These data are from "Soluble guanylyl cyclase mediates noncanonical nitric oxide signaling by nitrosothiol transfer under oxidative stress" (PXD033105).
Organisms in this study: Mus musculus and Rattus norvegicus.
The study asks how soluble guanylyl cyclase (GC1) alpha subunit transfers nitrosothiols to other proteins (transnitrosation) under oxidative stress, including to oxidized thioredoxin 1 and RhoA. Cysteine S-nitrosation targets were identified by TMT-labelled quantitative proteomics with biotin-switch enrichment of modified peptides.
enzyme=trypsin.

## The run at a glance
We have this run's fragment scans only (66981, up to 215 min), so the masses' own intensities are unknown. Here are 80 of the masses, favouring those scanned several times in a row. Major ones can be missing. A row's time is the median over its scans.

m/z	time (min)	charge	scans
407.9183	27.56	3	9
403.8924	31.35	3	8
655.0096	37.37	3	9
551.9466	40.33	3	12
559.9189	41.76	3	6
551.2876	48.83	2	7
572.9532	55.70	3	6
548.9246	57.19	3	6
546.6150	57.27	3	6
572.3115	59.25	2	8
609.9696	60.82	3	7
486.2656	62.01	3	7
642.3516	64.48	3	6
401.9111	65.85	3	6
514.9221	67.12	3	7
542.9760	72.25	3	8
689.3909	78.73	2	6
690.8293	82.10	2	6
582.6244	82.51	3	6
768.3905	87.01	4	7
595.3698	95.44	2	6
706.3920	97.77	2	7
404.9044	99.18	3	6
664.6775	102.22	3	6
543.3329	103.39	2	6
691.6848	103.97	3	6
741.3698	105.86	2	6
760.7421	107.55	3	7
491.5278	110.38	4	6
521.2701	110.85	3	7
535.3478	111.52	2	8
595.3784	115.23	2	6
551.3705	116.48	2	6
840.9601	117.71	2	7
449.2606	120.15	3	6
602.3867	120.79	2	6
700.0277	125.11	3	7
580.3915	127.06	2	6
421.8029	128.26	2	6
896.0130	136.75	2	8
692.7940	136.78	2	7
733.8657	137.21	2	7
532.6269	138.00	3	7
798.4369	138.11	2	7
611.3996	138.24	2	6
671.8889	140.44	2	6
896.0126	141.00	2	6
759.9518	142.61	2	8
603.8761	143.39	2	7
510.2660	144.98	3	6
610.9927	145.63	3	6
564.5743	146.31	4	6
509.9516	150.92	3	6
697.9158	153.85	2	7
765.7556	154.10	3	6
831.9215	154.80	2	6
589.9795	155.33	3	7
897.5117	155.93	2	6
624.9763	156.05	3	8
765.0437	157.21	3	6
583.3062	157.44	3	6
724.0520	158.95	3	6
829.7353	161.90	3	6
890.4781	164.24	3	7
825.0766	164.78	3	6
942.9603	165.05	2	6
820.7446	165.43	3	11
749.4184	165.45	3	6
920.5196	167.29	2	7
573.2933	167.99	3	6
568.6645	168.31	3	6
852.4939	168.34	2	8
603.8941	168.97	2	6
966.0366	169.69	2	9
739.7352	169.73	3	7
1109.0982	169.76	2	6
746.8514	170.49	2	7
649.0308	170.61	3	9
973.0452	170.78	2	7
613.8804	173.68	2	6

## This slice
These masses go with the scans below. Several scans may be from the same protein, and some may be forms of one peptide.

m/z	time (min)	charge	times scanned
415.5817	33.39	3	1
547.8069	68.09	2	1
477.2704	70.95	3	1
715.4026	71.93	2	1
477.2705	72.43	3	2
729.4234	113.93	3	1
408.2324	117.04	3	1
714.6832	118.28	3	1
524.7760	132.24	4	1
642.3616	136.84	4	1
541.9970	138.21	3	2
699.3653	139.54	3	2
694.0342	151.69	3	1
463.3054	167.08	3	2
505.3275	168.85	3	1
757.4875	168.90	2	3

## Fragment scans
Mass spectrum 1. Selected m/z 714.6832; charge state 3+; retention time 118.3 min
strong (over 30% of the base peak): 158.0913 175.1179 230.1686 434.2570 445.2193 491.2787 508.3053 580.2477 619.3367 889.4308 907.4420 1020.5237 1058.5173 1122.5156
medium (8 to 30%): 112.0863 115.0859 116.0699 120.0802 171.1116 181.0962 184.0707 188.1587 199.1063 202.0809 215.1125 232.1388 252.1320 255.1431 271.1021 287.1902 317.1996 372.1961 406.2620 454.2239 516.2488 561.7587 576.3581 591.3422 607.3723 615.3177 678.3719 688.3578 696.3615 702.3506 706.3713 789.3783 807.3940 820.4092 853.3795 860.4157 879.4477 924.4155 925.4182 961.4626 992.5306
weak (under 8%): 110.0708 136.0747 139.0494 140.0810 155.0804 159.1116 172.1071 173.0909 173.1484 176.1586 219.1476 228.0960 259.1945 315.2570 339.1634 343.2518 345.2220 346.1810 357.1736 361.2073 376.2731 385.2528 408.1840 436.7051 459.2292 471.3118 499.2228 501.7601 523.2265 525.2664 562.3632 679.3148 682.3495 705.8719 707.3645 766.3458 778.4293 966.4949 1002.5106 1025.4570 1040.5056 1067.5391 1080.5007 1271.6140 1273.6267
Best candidate: (+229.16)-GFGQSNSLPTASSVGSGM(+15.99)GR
Match probability: 99%
Annotated peaks: 175.1179 y1, 232.1388 y2, 523.2265 y5, 580.2477 y6, 679.3148 y7, 766.3458 y8, 853.3795 y9, 924.4155 y10, 1025.4570 y11, 1122.5156 y12, 561.7587 y12(2+), 287.1902 b1, 434.2570 b2, 491.2787 b3, 619.3367 b4, 706.3713 b5, 820.4092 b6, 907.4420 b7, 1020.5237 b8, 158.0913 y1-NH3, 215.1125 y2-NH3, 372.1961 y4-CH4SO, 459.2292 y5-CH4SO, 516.2488 y6-CH4SO, 615.3177 y7-CH4SO, 702.3506 y8-CH4SO, 789.3783 y9-CH4SO, 860.4157 y10-CH4SO, 961.4626 y11-CH4SO, 1058.5173 y12-CH4SO, 688.3578 b5-H2O, 889.4308 b7-H2O, 1002.5106 b8-H2O, 259.1945 a1, 406.2620 a2, 591.3422 a4, 678.3719 a5, 879.4477 a7, 992.5306 a8, 155.0804 TA-H2O internal, 171.1116 PT-CO internal, 173.0909 TA internal, 181.0962 PT-H2O internal, 184.0707 SN-H2O internal, 199.1063 PT internal, 202.0809 SN internal, 357.1736 PTAS internal, 112.0863 immonium R-NH3, 120.0802 immonium F, 230.1686 intact tag, 925.4182 y10 isotope

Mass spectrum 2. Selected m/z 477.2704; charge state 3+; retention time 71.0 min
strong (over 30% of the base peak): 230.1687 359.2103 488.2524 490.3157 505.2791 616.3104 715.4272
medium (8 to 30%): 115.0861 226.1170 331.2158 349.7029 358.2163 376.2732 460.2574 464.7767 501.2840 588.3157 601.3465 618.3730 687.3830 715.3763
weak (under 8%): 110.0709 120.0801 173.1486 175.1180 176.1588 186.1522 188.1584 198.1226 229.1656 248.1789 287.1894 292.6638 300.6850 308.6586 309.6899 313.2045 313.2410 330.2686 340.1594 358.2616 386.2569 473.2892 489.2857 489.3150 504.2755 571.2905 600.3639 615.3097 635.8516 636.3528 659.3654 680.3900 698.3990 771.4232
Best candidate: (+229.16)-EEQVPQNK(+229.16)
Match probability: 99%
Annotated peaks: 376.2732 y1, 490.3157 y2, 618.3730 y3, 309.6899 y3(2+), 715.4272 y4, 358.2163 y4(2+), 359.2103 b1, 488.2524 b2, 616.3104 b3, 715.3763 b4, 358.2616 y1-H2O, 473.2892 y2-NH3, 600.3639 y3-H2O, 601.3465 y3-NH3, 698.3990 y4-NH3, 349.7029 y4-NH3(2+), 331.2158 a1, 460.2574 a2, 588.3157 a3, 687.3830 a4, 198.1226 PQ-CO internal, 226.1170 PQ internal, 340.1594 PQN internal, 230.1687 intact tag

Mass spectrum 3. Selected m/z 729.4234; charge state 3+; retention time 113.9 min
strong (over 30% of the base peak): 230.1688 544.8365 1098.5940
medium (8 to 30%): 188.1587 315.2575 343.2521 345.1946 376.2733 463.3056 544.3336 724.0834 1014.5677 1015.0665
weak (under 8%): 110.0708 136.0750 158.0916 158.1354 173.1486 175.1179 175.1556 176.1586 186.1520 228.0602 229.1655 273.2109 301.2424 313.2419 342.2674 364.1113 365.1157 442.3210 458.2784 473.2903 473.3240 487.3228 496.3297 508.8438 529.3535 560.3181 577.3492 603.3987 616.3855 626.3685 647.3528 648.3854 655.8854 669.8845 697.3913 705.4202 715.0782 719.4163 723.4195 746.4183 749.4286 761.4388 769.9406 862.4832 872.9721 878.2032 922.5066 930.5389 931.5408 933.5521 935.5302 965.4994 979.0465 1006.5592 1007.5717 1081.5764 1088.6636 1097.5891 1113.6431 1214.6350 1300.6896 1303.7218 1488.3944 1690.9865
Best candidate: (+229.16)-IVSSK(+229.16)DYSVTANSK(+229.16)
Match probability: 99%
Annotated peaks: 376.2733 y1, 463.3056 y2, 577.3492 y3, 648.3854 y4, 749.4286 y5, 935.5302 y7, 1098.5940 y8, 872.9721 y12(2+), 922.5066 y13(2+), 343.2521 b1, 442.3210 b2, 529.3535 b3, 616.3855 b4, 487.3228 b5(2+), 1088.6636 b6, 544.8365 b6(2+), 626.3685 b7(2+), 669.8845 b8(2+), 719.4163 b9(2+), 769.9406 b10(2+), 862.4832 b12(2+), 560.3181 y3-NH3, 1081.5764 y8-NH3, 315.2575 a1, 723.4195 precursor-H2O(3+), 473.2903 K(+229.16)D internal, 647.3528 SSK(+229.16)D internal, 136.0750 immonium Y, 230.1688 intact tag

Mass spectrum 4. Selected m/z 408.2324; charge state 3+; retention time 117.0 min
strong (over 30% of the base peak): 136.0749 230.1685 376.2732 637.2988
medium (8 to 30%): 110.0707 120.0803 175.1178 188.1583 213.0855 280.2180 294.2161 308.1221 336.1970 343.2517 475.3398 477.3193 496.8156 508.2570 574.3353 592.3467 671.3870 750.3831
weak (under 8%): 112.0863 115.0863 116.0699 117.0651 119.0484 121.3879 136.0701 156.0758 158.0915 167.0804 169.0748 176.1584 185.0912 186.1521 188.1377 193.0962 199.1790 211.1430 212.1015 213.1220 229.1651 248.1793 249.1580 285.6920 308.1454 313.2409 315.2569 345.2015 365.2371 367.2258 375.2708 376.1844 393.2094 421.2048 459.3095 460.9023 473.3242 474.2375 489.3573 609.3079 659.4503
Best candidate: not identified

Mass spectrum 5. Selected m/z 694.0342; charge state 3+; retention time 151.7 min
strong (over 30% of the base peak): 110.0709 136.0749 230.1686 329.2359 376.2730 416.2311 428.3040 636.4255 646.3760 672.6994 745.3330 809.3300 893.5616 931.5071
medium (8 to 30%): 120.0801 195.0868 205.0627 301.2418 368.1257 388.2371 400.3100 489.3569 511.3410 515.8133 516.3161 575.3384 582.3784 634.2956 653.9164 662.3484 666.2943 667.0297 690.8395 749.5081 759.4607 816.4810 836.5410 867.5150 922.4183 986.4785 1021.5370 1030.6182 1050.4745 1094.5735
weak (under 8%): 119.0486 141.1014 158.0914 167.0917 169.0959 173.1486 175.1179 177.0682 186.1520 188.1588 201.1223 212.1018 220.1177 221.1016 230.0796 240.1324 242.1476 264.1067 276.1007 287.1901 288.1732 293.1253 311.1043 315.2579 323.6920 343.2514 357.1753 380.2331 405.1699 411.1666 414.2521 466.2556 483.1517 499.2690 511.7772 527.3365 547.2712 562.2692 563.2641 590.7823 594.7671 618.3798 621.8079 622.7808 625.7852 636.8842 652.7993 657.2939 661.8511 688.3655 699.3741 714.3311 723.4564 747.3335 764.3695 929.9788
Best candidate: (+229.16)-GEMM(+15.99)DLQHGSLFLK(+229.16)
Match probability: 75%
Not ruled out: (+229.16)-GEM(+15.99)MDLQHGSLFLK(+229.16) (confidence 25%)
Annotated peaks for the first candidate: 376.2730 y1, 489.3569 y2, 636.4255 y3, 749.5081 y4, 836.5410 y5, 893.5616 y6, 1030.6182 y7, 515.8133 y7(2+), 287.1901 b1, 416.2311 b2, 547.2712 b3, 809.3300 b5, 922.4183 b6, 1050.4745 b7, 622.7808 b9(2+), 666.2943 b10(2+), 745.3330 b5-CH4SO, 986.4785 b7-CH4SO, 657.2939 b10-H2O(2+), 714.3311 b11-NH3(2+), 388.2371 a2, 672.6994 precursor-CH4SO(3+), 357.1753 DLQ internal, 110.0709 immonium H, 120.0801 immonium F, 230.1686 intact tag, 516.3161 y7(2+) isotope

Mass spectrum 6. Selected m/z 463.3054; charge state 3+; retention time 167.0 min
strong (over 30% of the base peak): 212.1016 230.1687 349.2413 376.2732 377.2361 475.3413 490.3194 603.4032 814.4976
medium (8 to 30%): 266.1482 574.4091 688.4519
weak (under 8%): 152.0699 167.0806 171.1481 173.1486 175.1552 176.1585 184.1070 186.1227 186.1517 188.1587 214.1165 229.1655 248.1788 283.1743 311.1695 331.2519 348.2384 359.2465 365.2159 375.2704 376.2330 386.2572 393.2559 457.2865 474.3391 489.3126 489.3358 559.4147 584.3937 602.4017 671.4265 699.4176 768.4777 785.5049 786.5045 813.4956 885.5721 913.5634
Best candidate: (+229.16)-FIIPNVVK(+229.16)
Match probability: 99%
Annotated peaks: 376.2732 y1, 475.3413 y2, 574.4091 y3, 688.4519 y4, 785.5049 y5, 393.2559 y5(2+), 377.2361 b1, 490.3194 b2, 603.4032 b3, 814.4976 b5, 913.5634 b6, 359.2465 y1-NH3, 671.4265 y4-NH3, 768.4777 y5-NH3, 349.2413 a1, 786.5045 a5, 885.5721 a6, 184.1070 PN-CO internal, 186.1227 NV-CO internal, 212.1016 PN internal, 214.1165 NV internal, 311.1695 PNV internal, 230.1687 intact tag

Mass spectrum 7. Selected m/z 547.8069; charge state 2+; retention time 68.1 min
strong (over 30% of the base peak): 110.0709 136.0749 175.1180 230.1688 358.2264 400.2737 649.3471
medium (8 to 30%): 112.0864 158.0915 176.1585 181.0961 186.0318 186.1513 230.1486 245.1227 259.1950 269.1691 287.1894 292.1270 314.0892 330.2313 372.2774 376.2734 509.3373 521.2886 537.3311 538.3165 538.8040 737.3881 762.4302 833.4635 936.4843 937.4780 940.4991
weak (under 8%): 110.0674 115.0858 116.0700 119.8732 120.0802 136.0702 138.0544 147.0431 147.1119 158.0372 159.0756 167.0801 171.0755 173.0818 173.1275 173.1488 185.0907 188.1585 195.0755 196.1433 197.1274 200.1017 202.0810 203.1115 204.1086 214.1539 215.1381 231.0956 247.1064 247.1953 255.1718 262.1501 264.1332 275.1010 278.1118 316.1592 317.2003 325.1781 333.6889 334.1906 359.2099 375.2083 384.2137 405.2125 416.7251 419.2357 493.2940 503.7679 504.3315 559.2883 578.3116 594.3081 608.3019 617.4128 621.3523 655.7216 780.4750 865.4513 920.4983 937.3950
Best candidate: (+229.16)-QYQIASR
Match probability: 98%
Annotated peaks: 175.1180 y1, 262.1501 y2, 737.3881 y6, 358.2264 b1, 521.2886 b2, 649.3471 b3, 762.4302 b4, 833.4635 b5, 920.4983 b6, 158.0915 y1-NH3, 245.1227 y2-NH3, 316.1592 y3-NH3, 330.2313 a1, 493.2940 a2, 621.3523 a3, 538.8040 precursor-H2O(2+), 405.2125 YQI internal, 112.0864 immonium R-NH3, 136.0749 immonium Y, 230.1688 intact tag

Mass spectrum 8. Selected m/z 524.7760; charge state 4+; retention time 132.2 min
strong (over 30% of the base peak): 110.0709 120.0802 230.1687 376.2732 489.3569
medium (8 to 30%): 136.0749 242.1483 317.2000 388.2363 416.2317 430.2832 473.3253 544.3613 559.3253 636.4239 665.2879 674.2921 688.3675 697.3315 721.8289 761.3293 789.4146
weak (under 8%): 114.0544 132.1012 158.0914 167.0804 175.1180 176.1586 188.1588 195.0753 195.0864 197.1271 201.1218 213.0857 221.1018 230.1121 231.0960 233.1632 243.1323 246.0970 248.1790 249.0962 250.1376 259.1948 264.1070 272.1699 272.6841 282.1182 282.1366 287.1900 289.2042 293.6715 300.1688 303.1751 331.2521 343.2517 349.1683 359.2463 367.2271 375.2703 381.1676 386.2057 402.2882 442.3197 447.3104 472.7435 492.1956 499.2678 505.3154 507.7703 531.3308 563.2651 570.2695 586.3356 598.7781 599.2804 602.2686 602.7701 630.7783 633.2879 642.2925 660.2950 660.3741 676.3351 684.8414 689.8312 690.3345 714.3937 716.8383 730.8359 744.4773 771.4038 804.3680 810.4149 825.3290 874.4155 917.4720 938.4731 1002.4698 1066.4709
Best candidate: (+229.16)-GEM(+15.99)M(+15.99)DLQHGSLFLK(+229.16)
Match probability: 99%
Annotated peaks: 376.2732 y1, 489.3569 y2, 636.4239 y3, 287.1900 b1, 416.2317 b2, 563.2651 b3, 825.3290 b5, 1066.4709 b7, 602.2686 b8(2+), 630.7783 b9(2+), 674.2921 b10(2+), 730.8359 b11(2+), 804.3680 b12(2+), 359.2463 y1-NH3, 499.2678 b3-CH4SO, 761.3293 b5-CH4SO, 874.4155 b6-CH4SO, 1002.4698 b7-CH4SO, 665.2879 b10-H2O(2+), 721.8289 b11-H2O(2+), 259.1948 a1, 388.2363 a2, 195.0864 HG internal, 201.1218 SL internal, 242.1483 LQ internal, 264.1070 HGS-H2O internal, 282.1182 HGS internal, 110.0709 immonium H, 120.0802 immonium F, 230.1687 intact tag

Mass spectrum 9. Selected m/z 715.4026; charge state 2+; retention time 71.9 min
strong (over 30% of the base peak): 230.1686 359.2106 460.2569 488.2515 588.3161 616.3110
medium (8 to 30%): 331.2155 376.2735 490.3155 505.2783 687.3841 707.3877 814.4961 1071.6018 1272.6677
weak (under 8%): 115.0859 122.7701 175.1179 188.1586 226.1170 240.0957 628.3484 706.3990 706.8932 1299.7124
The same neutral mass as scan 2, in a different charge state. The peaks in common include that scan's b1, b2, b3, y1 and y2.
Best candidate: (+229.16)-EEQVPQNK(+229.16)
Match probability: 95%
Annotated peaks: 376.2735 y1, 490.3155 y2, 814.4961 y5, 1071.6018 y7, 359.2106 b1, 488.2515 b2, 616.3110 b3, 331.2155 a1, 460.2569 a2, 588.3161 a3, 706.3990 precursor-H2O(2+), 706.8932 precursor-NH3(2+), 226.1170 PQ internal, 230.1686 intact tag

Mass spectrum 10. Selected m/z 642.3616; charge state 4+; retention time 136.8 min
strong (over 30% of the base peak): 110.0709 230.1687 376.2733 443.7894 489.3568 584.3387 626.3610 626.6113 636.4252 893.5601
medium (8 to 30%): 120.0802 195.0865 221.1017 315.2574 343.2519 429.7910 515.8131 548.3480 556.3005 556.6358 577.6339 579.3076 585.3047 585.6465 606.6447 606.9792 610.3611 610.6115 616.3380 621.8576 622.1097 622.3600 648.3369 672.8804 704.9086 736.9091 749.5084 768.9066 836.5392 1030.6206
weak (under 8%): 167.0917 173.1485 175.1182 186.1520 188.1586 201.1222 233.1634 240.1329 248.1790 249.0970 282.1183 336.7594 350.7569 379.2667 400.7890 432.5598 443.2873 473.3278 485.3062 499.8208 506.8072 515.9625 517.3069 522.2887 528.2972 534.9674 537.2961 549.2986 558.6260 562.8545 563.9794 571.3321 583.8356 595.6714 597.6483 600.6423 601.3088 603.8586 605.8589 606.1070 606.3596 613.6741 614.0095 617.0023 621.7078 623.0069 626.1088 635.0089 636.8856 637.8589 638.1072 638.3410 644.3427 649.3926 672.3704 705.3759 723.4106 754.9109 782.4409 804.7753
Compared with scan 8, the neutral mass is about 470.34 Da heavier. Shared peaks include that scan's y1, y2 and y3.
Best candidate: (+229.16)-LK(+229.16)GEM(+15.99)M(+15.99)DLQHGSLFLK(+229.16)
Match probability: 99%
Annotated peaks: 376.2733 y1, 489.3568 y2, 636.4252 y3, 749.5084 y4, 836.5392 y5, 893.5601 y6, 1030.6206 y7, 515.8131 y7(2+), 343.2519 b1, 350.7569 b2(2+), 379.2667 b3(2+), 443.7894 b4(2+), 517.3069 b5(2+), 648.3369 b7(2+), 768.9066 b9(2+), 558.6260 b10(3+), 577.6339 b11(3+), 606.6447 b12(3+), 644.3427 b13(3+), 506.8072 y7-H2O(2+), 571.3321 y8-NH3(2+), 315.2574 a1, 626.3610 precursor-CH4SO(4+), 637.8589 precursor-H2O(4+), 638.1072 precursor-NH3(4+), 167.0917 HG-CO internal, 195.0865 HG internal, 201.1222 SL internal, 282.1183 HGS internal, 110.0709 immonium H, 120.0802 immonium F, 230.1687 intact tag, 606.9792 b12(3+) isotope, 626.6113 precursor-CH4SO(4+) isotope

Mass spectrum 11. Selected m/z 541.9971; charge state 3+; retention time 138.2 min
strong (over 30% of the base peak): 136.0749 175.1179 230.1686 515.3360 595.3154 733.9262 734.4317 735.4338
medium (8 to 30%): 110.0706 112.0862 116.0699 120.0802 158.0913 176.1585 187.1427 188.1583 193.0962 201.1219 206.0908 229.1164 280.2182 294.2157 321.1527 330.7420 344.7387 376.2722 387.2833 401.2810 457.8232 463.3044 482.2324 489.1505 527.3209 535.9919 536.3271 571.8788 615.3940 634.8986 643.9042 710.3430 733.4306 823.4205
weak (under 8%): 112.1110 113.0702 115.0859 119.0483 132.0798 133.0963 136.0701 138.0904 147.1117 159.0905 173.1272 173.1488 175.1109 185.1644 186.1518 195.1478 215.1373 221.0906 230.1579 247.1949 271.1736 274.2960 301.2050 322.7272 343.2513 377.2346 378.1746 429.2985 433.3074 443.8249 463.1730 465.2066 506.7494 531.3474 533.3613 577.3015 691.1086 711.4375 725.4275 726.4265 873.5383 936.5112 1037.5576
Best candidate: (+229.16)-K(+229.16)TLLDISGYR
Match probability: 99%
Annotated peaks: 175.1179 y1, 482.2324 y4, 595.3154 y5, 710.3430 y6, 823.4205 y7, 936.5112 y8, 1037.5576 y9, 294.2157 b1(2+), 344.7387 b2(2+), 401.2810 b3(2+), 457.8232 b4(2+), 515.3360 b5(2+), 571.8788 b6(2+), 615.3940 b7(2+), 643.9042 b8(2+), 158.0913 y1-NH3, 321.1527 y2-NH3, 378.1746 y3-NH3, 465.2066 y4-NH3, 577.3015 y5-H2O, 634.8986 b8-H2O(2+), 535.9919 precursor-H2O(3+), 173.1272 IS-CO internal, 187.1427 TL-CO internal, 193.0962 GY-CO internal, 201.1219 IS internal, 215.1373 TL internal, 221.0906 GY internal, 229.1164 LD internal, 112.0862 immonium R-NH3, 136.0749 immonium Y, 230.1686 intact tag, 536.3271 precursor-H2O(3+) isotope

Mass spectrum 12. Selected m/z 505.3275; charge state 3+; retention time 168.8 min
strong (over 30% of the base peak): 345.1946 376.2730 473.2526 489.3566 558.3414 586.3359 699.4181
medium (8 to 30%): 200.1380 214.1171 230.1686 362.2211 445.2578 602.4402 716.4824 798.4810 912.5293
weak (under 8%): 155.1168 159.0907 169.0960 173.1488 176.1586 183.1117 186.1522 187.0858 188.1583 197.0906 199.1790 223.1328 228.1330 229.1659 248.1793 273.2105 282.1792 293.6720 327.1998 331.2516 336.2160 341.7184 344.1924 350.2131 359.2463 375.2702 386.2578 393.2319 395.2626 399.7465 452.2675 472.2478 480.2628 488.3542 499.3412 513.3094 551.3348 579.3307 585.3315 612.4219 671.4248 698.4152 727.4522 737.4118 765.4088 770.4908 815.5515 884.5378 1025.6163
Best candidate: (+229.16)-DQLIVNLLK(+229.16)
Match probability: 99%
Annotated peaks: 376.2730 y1, 489.3566 y2, 602.4402 y3, 716.4824 y4, 815.5515 y5, 345.1946 b1, 473.2526 b2, 586.3359 b3, 699.4181 b4, 798.4810 b5, 912.5293 b6, 1025.6163 b7, 359.2463 y1-NH3, 445.2578 a2, 558.3414 a3, 671.4248 a4, 770.4908 a5, 884.5378 a6, 200.1380 NL-CO internal, 214.1171 VN internal, 228.1330 NL internal, 327.1998 IVN internal, 230.1686 intact tag

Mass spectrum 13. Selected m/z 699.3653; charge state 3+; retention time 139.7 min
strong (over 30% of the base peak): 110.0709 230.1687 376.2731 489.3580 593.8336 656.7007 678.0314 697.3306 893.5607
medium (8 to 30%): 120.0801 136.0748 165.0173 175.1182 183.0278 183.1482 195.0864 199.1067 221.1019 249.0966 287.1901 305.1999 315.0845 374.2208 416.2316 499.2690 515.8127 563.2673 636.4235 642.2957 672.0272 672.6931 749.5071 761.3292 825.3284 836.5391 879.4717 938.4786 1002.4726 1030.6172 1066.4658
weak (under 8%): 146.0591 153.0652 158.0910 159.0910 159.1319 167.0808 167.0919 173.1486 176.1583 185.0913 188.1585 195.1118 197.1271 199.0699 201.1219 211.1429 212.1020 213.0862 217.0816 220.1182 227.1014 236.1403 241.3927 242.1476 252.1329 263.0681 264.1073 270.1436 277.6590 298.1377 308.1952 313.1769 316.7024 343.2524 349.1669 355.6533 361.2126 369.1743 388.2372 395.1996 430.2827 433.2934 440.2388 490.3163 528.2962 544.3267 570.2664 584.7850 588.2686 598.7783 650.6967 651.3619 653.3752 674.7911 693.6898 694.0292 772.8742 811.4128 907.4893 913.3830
Same neutral mass as scan 8, at another charge, but 7 min later. Shared peaks include scan 8's b1, b2, b3, b5, b7, y1, y2 and y3.
Best candidate: (+229.16)-GEM(+15.99)M(+15.99)DLQHGSLFLK(+229.16)
Match probability: 99%
Annotated peaks: 376.2731 y1, 489.3580 y2, 636.4235 y3, 749.5071 y4, 836.5391 y5, 893.5607 y6, 1030.6172 y7, 515.8127 y7(2+), 287.1901 b1, 416.2316 b2, 563.2673 b3, 825.3284 b5, 1066.4658 b7, 499.2690 b3-CH4SO, 761.3292 b5-CH4SO, 1002.4726 b7-CH4SO, 388.2372 a2, 678.0314 precursor-CH4SO(3+), 693.6898 precursor-NH3(3+), 395.1996 HGSL internal, 110.0709 immonium H, 120.0801 immonium F, 230.1687 intact tag, 694.0292 precursor-NH3(3+) isotope

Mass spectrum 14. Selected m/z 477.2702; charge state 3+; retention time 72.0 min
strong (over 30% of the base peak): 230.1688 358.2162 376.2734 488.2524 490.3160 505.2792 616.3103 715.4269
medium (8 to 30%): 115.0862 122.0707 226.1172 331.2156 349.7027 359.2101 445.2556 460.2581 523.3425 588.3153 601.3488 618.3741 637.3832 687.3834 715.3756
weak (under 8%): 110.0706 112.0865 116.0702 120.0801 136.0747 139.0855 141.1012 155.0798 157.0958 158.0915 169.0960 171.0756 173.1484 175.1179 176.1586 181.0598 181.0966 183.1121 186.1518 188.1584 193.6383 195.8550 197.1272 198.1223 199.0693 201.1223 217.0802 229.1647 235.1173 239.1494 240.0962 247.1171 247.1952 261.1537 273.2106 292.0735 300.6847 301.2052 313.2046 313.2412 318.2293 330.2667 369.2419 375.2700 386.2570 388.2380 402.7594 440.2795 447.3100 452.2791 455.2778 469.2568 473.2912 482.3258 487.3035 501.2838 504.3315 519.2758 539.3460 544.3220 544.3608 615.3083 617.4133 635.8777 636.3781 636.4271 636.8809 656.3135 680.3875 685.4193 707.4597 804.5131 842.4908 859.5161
Same precursor as scan 2. Recurring here: scan 2's b2, b3, b4, y1, y2, y3, y4 and y4(2+).
Best candidate: (+229.16)-EEQVPQNK(+229.16)
Match probability: 99%
Annotated peaks: 376.2734 y1, 490.3160 y2, 618.3741 y3, 715.4269 y4, 358.2162 y4(2+), 359.2101 b1, 488.2524 b2, 616.3103 b3, 715.3756 b4, 473.2912 y2-NH3, 601.3488 y3-NH3, 349.7027 y4-NH3(2+), 331.2156 a1, 460.2581 a2, 588.3153 a3, 687.3834 a4, 197.1272 VP internal, 198.1223 PQ-CO internal, 226.1172 PQ internal, 230.1688 intact tag

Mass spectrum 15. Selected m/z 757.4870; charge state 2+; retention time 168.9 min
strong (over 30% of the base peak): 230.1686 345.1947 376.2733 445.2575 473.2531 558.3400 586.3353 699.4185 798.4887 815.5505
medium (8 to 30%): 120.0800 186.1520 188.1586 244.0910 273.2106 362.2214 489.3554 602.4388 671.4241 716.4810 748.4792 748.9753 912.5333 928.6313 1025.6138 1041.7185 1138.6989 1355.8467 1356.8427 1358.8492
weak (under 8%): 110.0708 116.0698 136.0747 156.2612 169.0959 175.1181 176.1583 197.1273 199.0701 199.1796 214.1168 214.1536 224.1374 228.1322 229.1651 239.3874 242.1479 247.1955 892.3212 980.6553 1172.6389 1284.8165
The same neutral mass as scan 12, at another charge and at about the same time. Recurring here: that scan's b5, b6, b7, y1, y2, y3, y4 and y5.
Best candidate: (+229.16)-DQLIVNLLK(+229.16)
Match probability: 99%
Annotated peaks: 376.2733 y1, 489.3554 y2, 602.4388 y3, 716.4810 y4, 815.5505 y5, 928.6313 y6, 1041.7185 y7, 345.1947 b1, 473.2531 b2, 586.3353 b3, 699.4185 b4, 798.4887 b5, 912.5333 b6, 1025.6138 b7, 1138.6989 b8, 445.2575 a2, 558.3400 a3, 671.4241 a4, 748.4792 precursor-H2O(2+), 748.9753 precursor-NH3(2+), 214.1168 VN internal, 214.1536 QL-CO internal, 228.1322 NL internal, 242.1479 QL internal, 230.1686 intact tag

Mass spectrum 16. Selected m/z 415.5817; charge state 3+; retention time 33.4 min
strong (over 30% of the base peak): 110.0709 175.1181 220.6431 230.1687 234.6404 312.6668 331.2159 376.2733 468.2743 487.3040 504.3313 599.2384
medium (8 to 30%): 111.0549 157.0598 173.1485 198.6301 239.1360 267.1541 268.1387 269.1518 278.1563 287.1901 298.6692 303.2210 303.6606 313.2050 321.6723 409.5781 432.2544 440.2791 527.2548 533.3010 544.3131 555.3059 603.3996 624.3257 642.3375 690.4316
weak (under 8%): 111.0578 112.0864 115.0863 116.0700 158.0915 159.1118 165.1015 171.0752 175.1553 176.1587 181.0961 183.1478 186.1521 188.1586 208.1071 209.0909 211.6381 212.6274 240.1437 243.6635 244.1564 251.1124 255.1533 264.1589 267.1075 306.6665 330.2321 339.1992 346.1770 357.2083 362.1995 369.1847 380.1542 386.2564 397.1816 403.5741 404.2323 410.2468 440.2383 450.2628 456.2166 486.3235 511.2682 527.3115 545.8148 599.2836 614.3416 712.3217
Best candidate: (+229.16)-THSSVQK(+229.16)
Match probability: 99%
Annotated peaks: 376.2733 y1, 504.3313 y2, 603.3996 y3, 690.4316 y4, 331.2159 b1, 468.2743 b2, 234.6404 b2(2+), 555.3059 b3, 278.1563 b3(2+), 642.3375 b4, 321.6723 b4(2+), 486.3235 y2-H2O, 487.3040 y2-NH3, 244.1564 y2-NH3(2+), 450.2628 b2-H2O, 269.1518 b3-H2O(2+), 624.3257 b4-H2O, 312.6668 b4-H2O(2+), 362.1995 b5-H2O(2+), 303.2210 a1, 440.2791 a2, 527.3115 a3, 614.3416 a4, 409.5781 precursor-H2O(3+), 110.0709 immonium H, 230.1687 intact tag

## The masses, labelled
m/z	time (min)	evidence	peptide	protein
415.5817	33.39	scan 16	(+229.16)-THSSVQK(+229.16)	Samd4a (or a close relative)
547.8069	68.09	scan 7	(+229.16)-QYQIASR	Samd4a
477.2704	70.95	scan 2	(+229.16)-EEQVPQNK(+229.16)	Ldha
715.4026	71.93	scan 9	(+229.16)-EEQVPQNK(+229.16)	Ldha
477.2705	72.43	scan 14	(+229.16)-EEQVPQNK(+229.16)	Ldha
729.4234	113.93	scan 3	(+229.16)-IVSSK(+229.16)DYSVTANSK(+229.16)	Ldha
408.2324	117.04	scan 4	unknown	-
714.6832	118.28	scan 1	(+229.16)-GFGQSNSLPTASSVGSGM(+15.99)GR	Samd4a
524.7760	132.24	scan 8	(+229.16)-GEM(+15.99)M(+15.99)DLQHGSLFLK(+229.16)	Ldha
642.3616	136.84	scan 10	(+229.16)-LK(+229.16)GEM(+15.99)M(+15.99)DLQHGSLFLK(+229.16)	Ldha
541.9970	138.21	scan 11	(+229.16)-K(+229.16)TLLDISGYR	Samd4a
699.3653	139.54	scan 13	(+229.16)-GEM(+15.99)M(+15.99)DLQHGSLFLK(+229.16)	Ldha
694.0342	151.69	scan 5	(+229.16)-GEMM(+15.99)DLQHGSLFLK(+229.16) (site uncertain)	Ldha
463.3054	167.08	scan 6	(+229.16)-FIIPNVVK(+229.16)	Ldha
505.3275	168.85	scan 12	(+229.16)-DQLIVNLLK(+229.16)	Ldha
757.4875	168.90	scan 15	(+229.16)-DQLIVNLLK(+229.16)	Ldha

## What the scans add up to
- Scans 1, 7, 11 and 16: 4 peptides of Protein Smaug homolog 1 (Samd4a, B5DF21, Rattus norvegicus). These scans cover residues 451-460, 466-485, 490-496 and 548-554 of its 610 residues. 1 of the peptides could also come from a close relative.
- Scans 2, 3, 5, 6, 8, 9, 10, 12, 13, 14 and 15: 6 peptides of L-lactate dehydrogenase A chain (Ldha, P04642, Rattus norvegicus). These scans cover residues 6-22, 58-73, 77-90 and 119-126 of its 332 residues.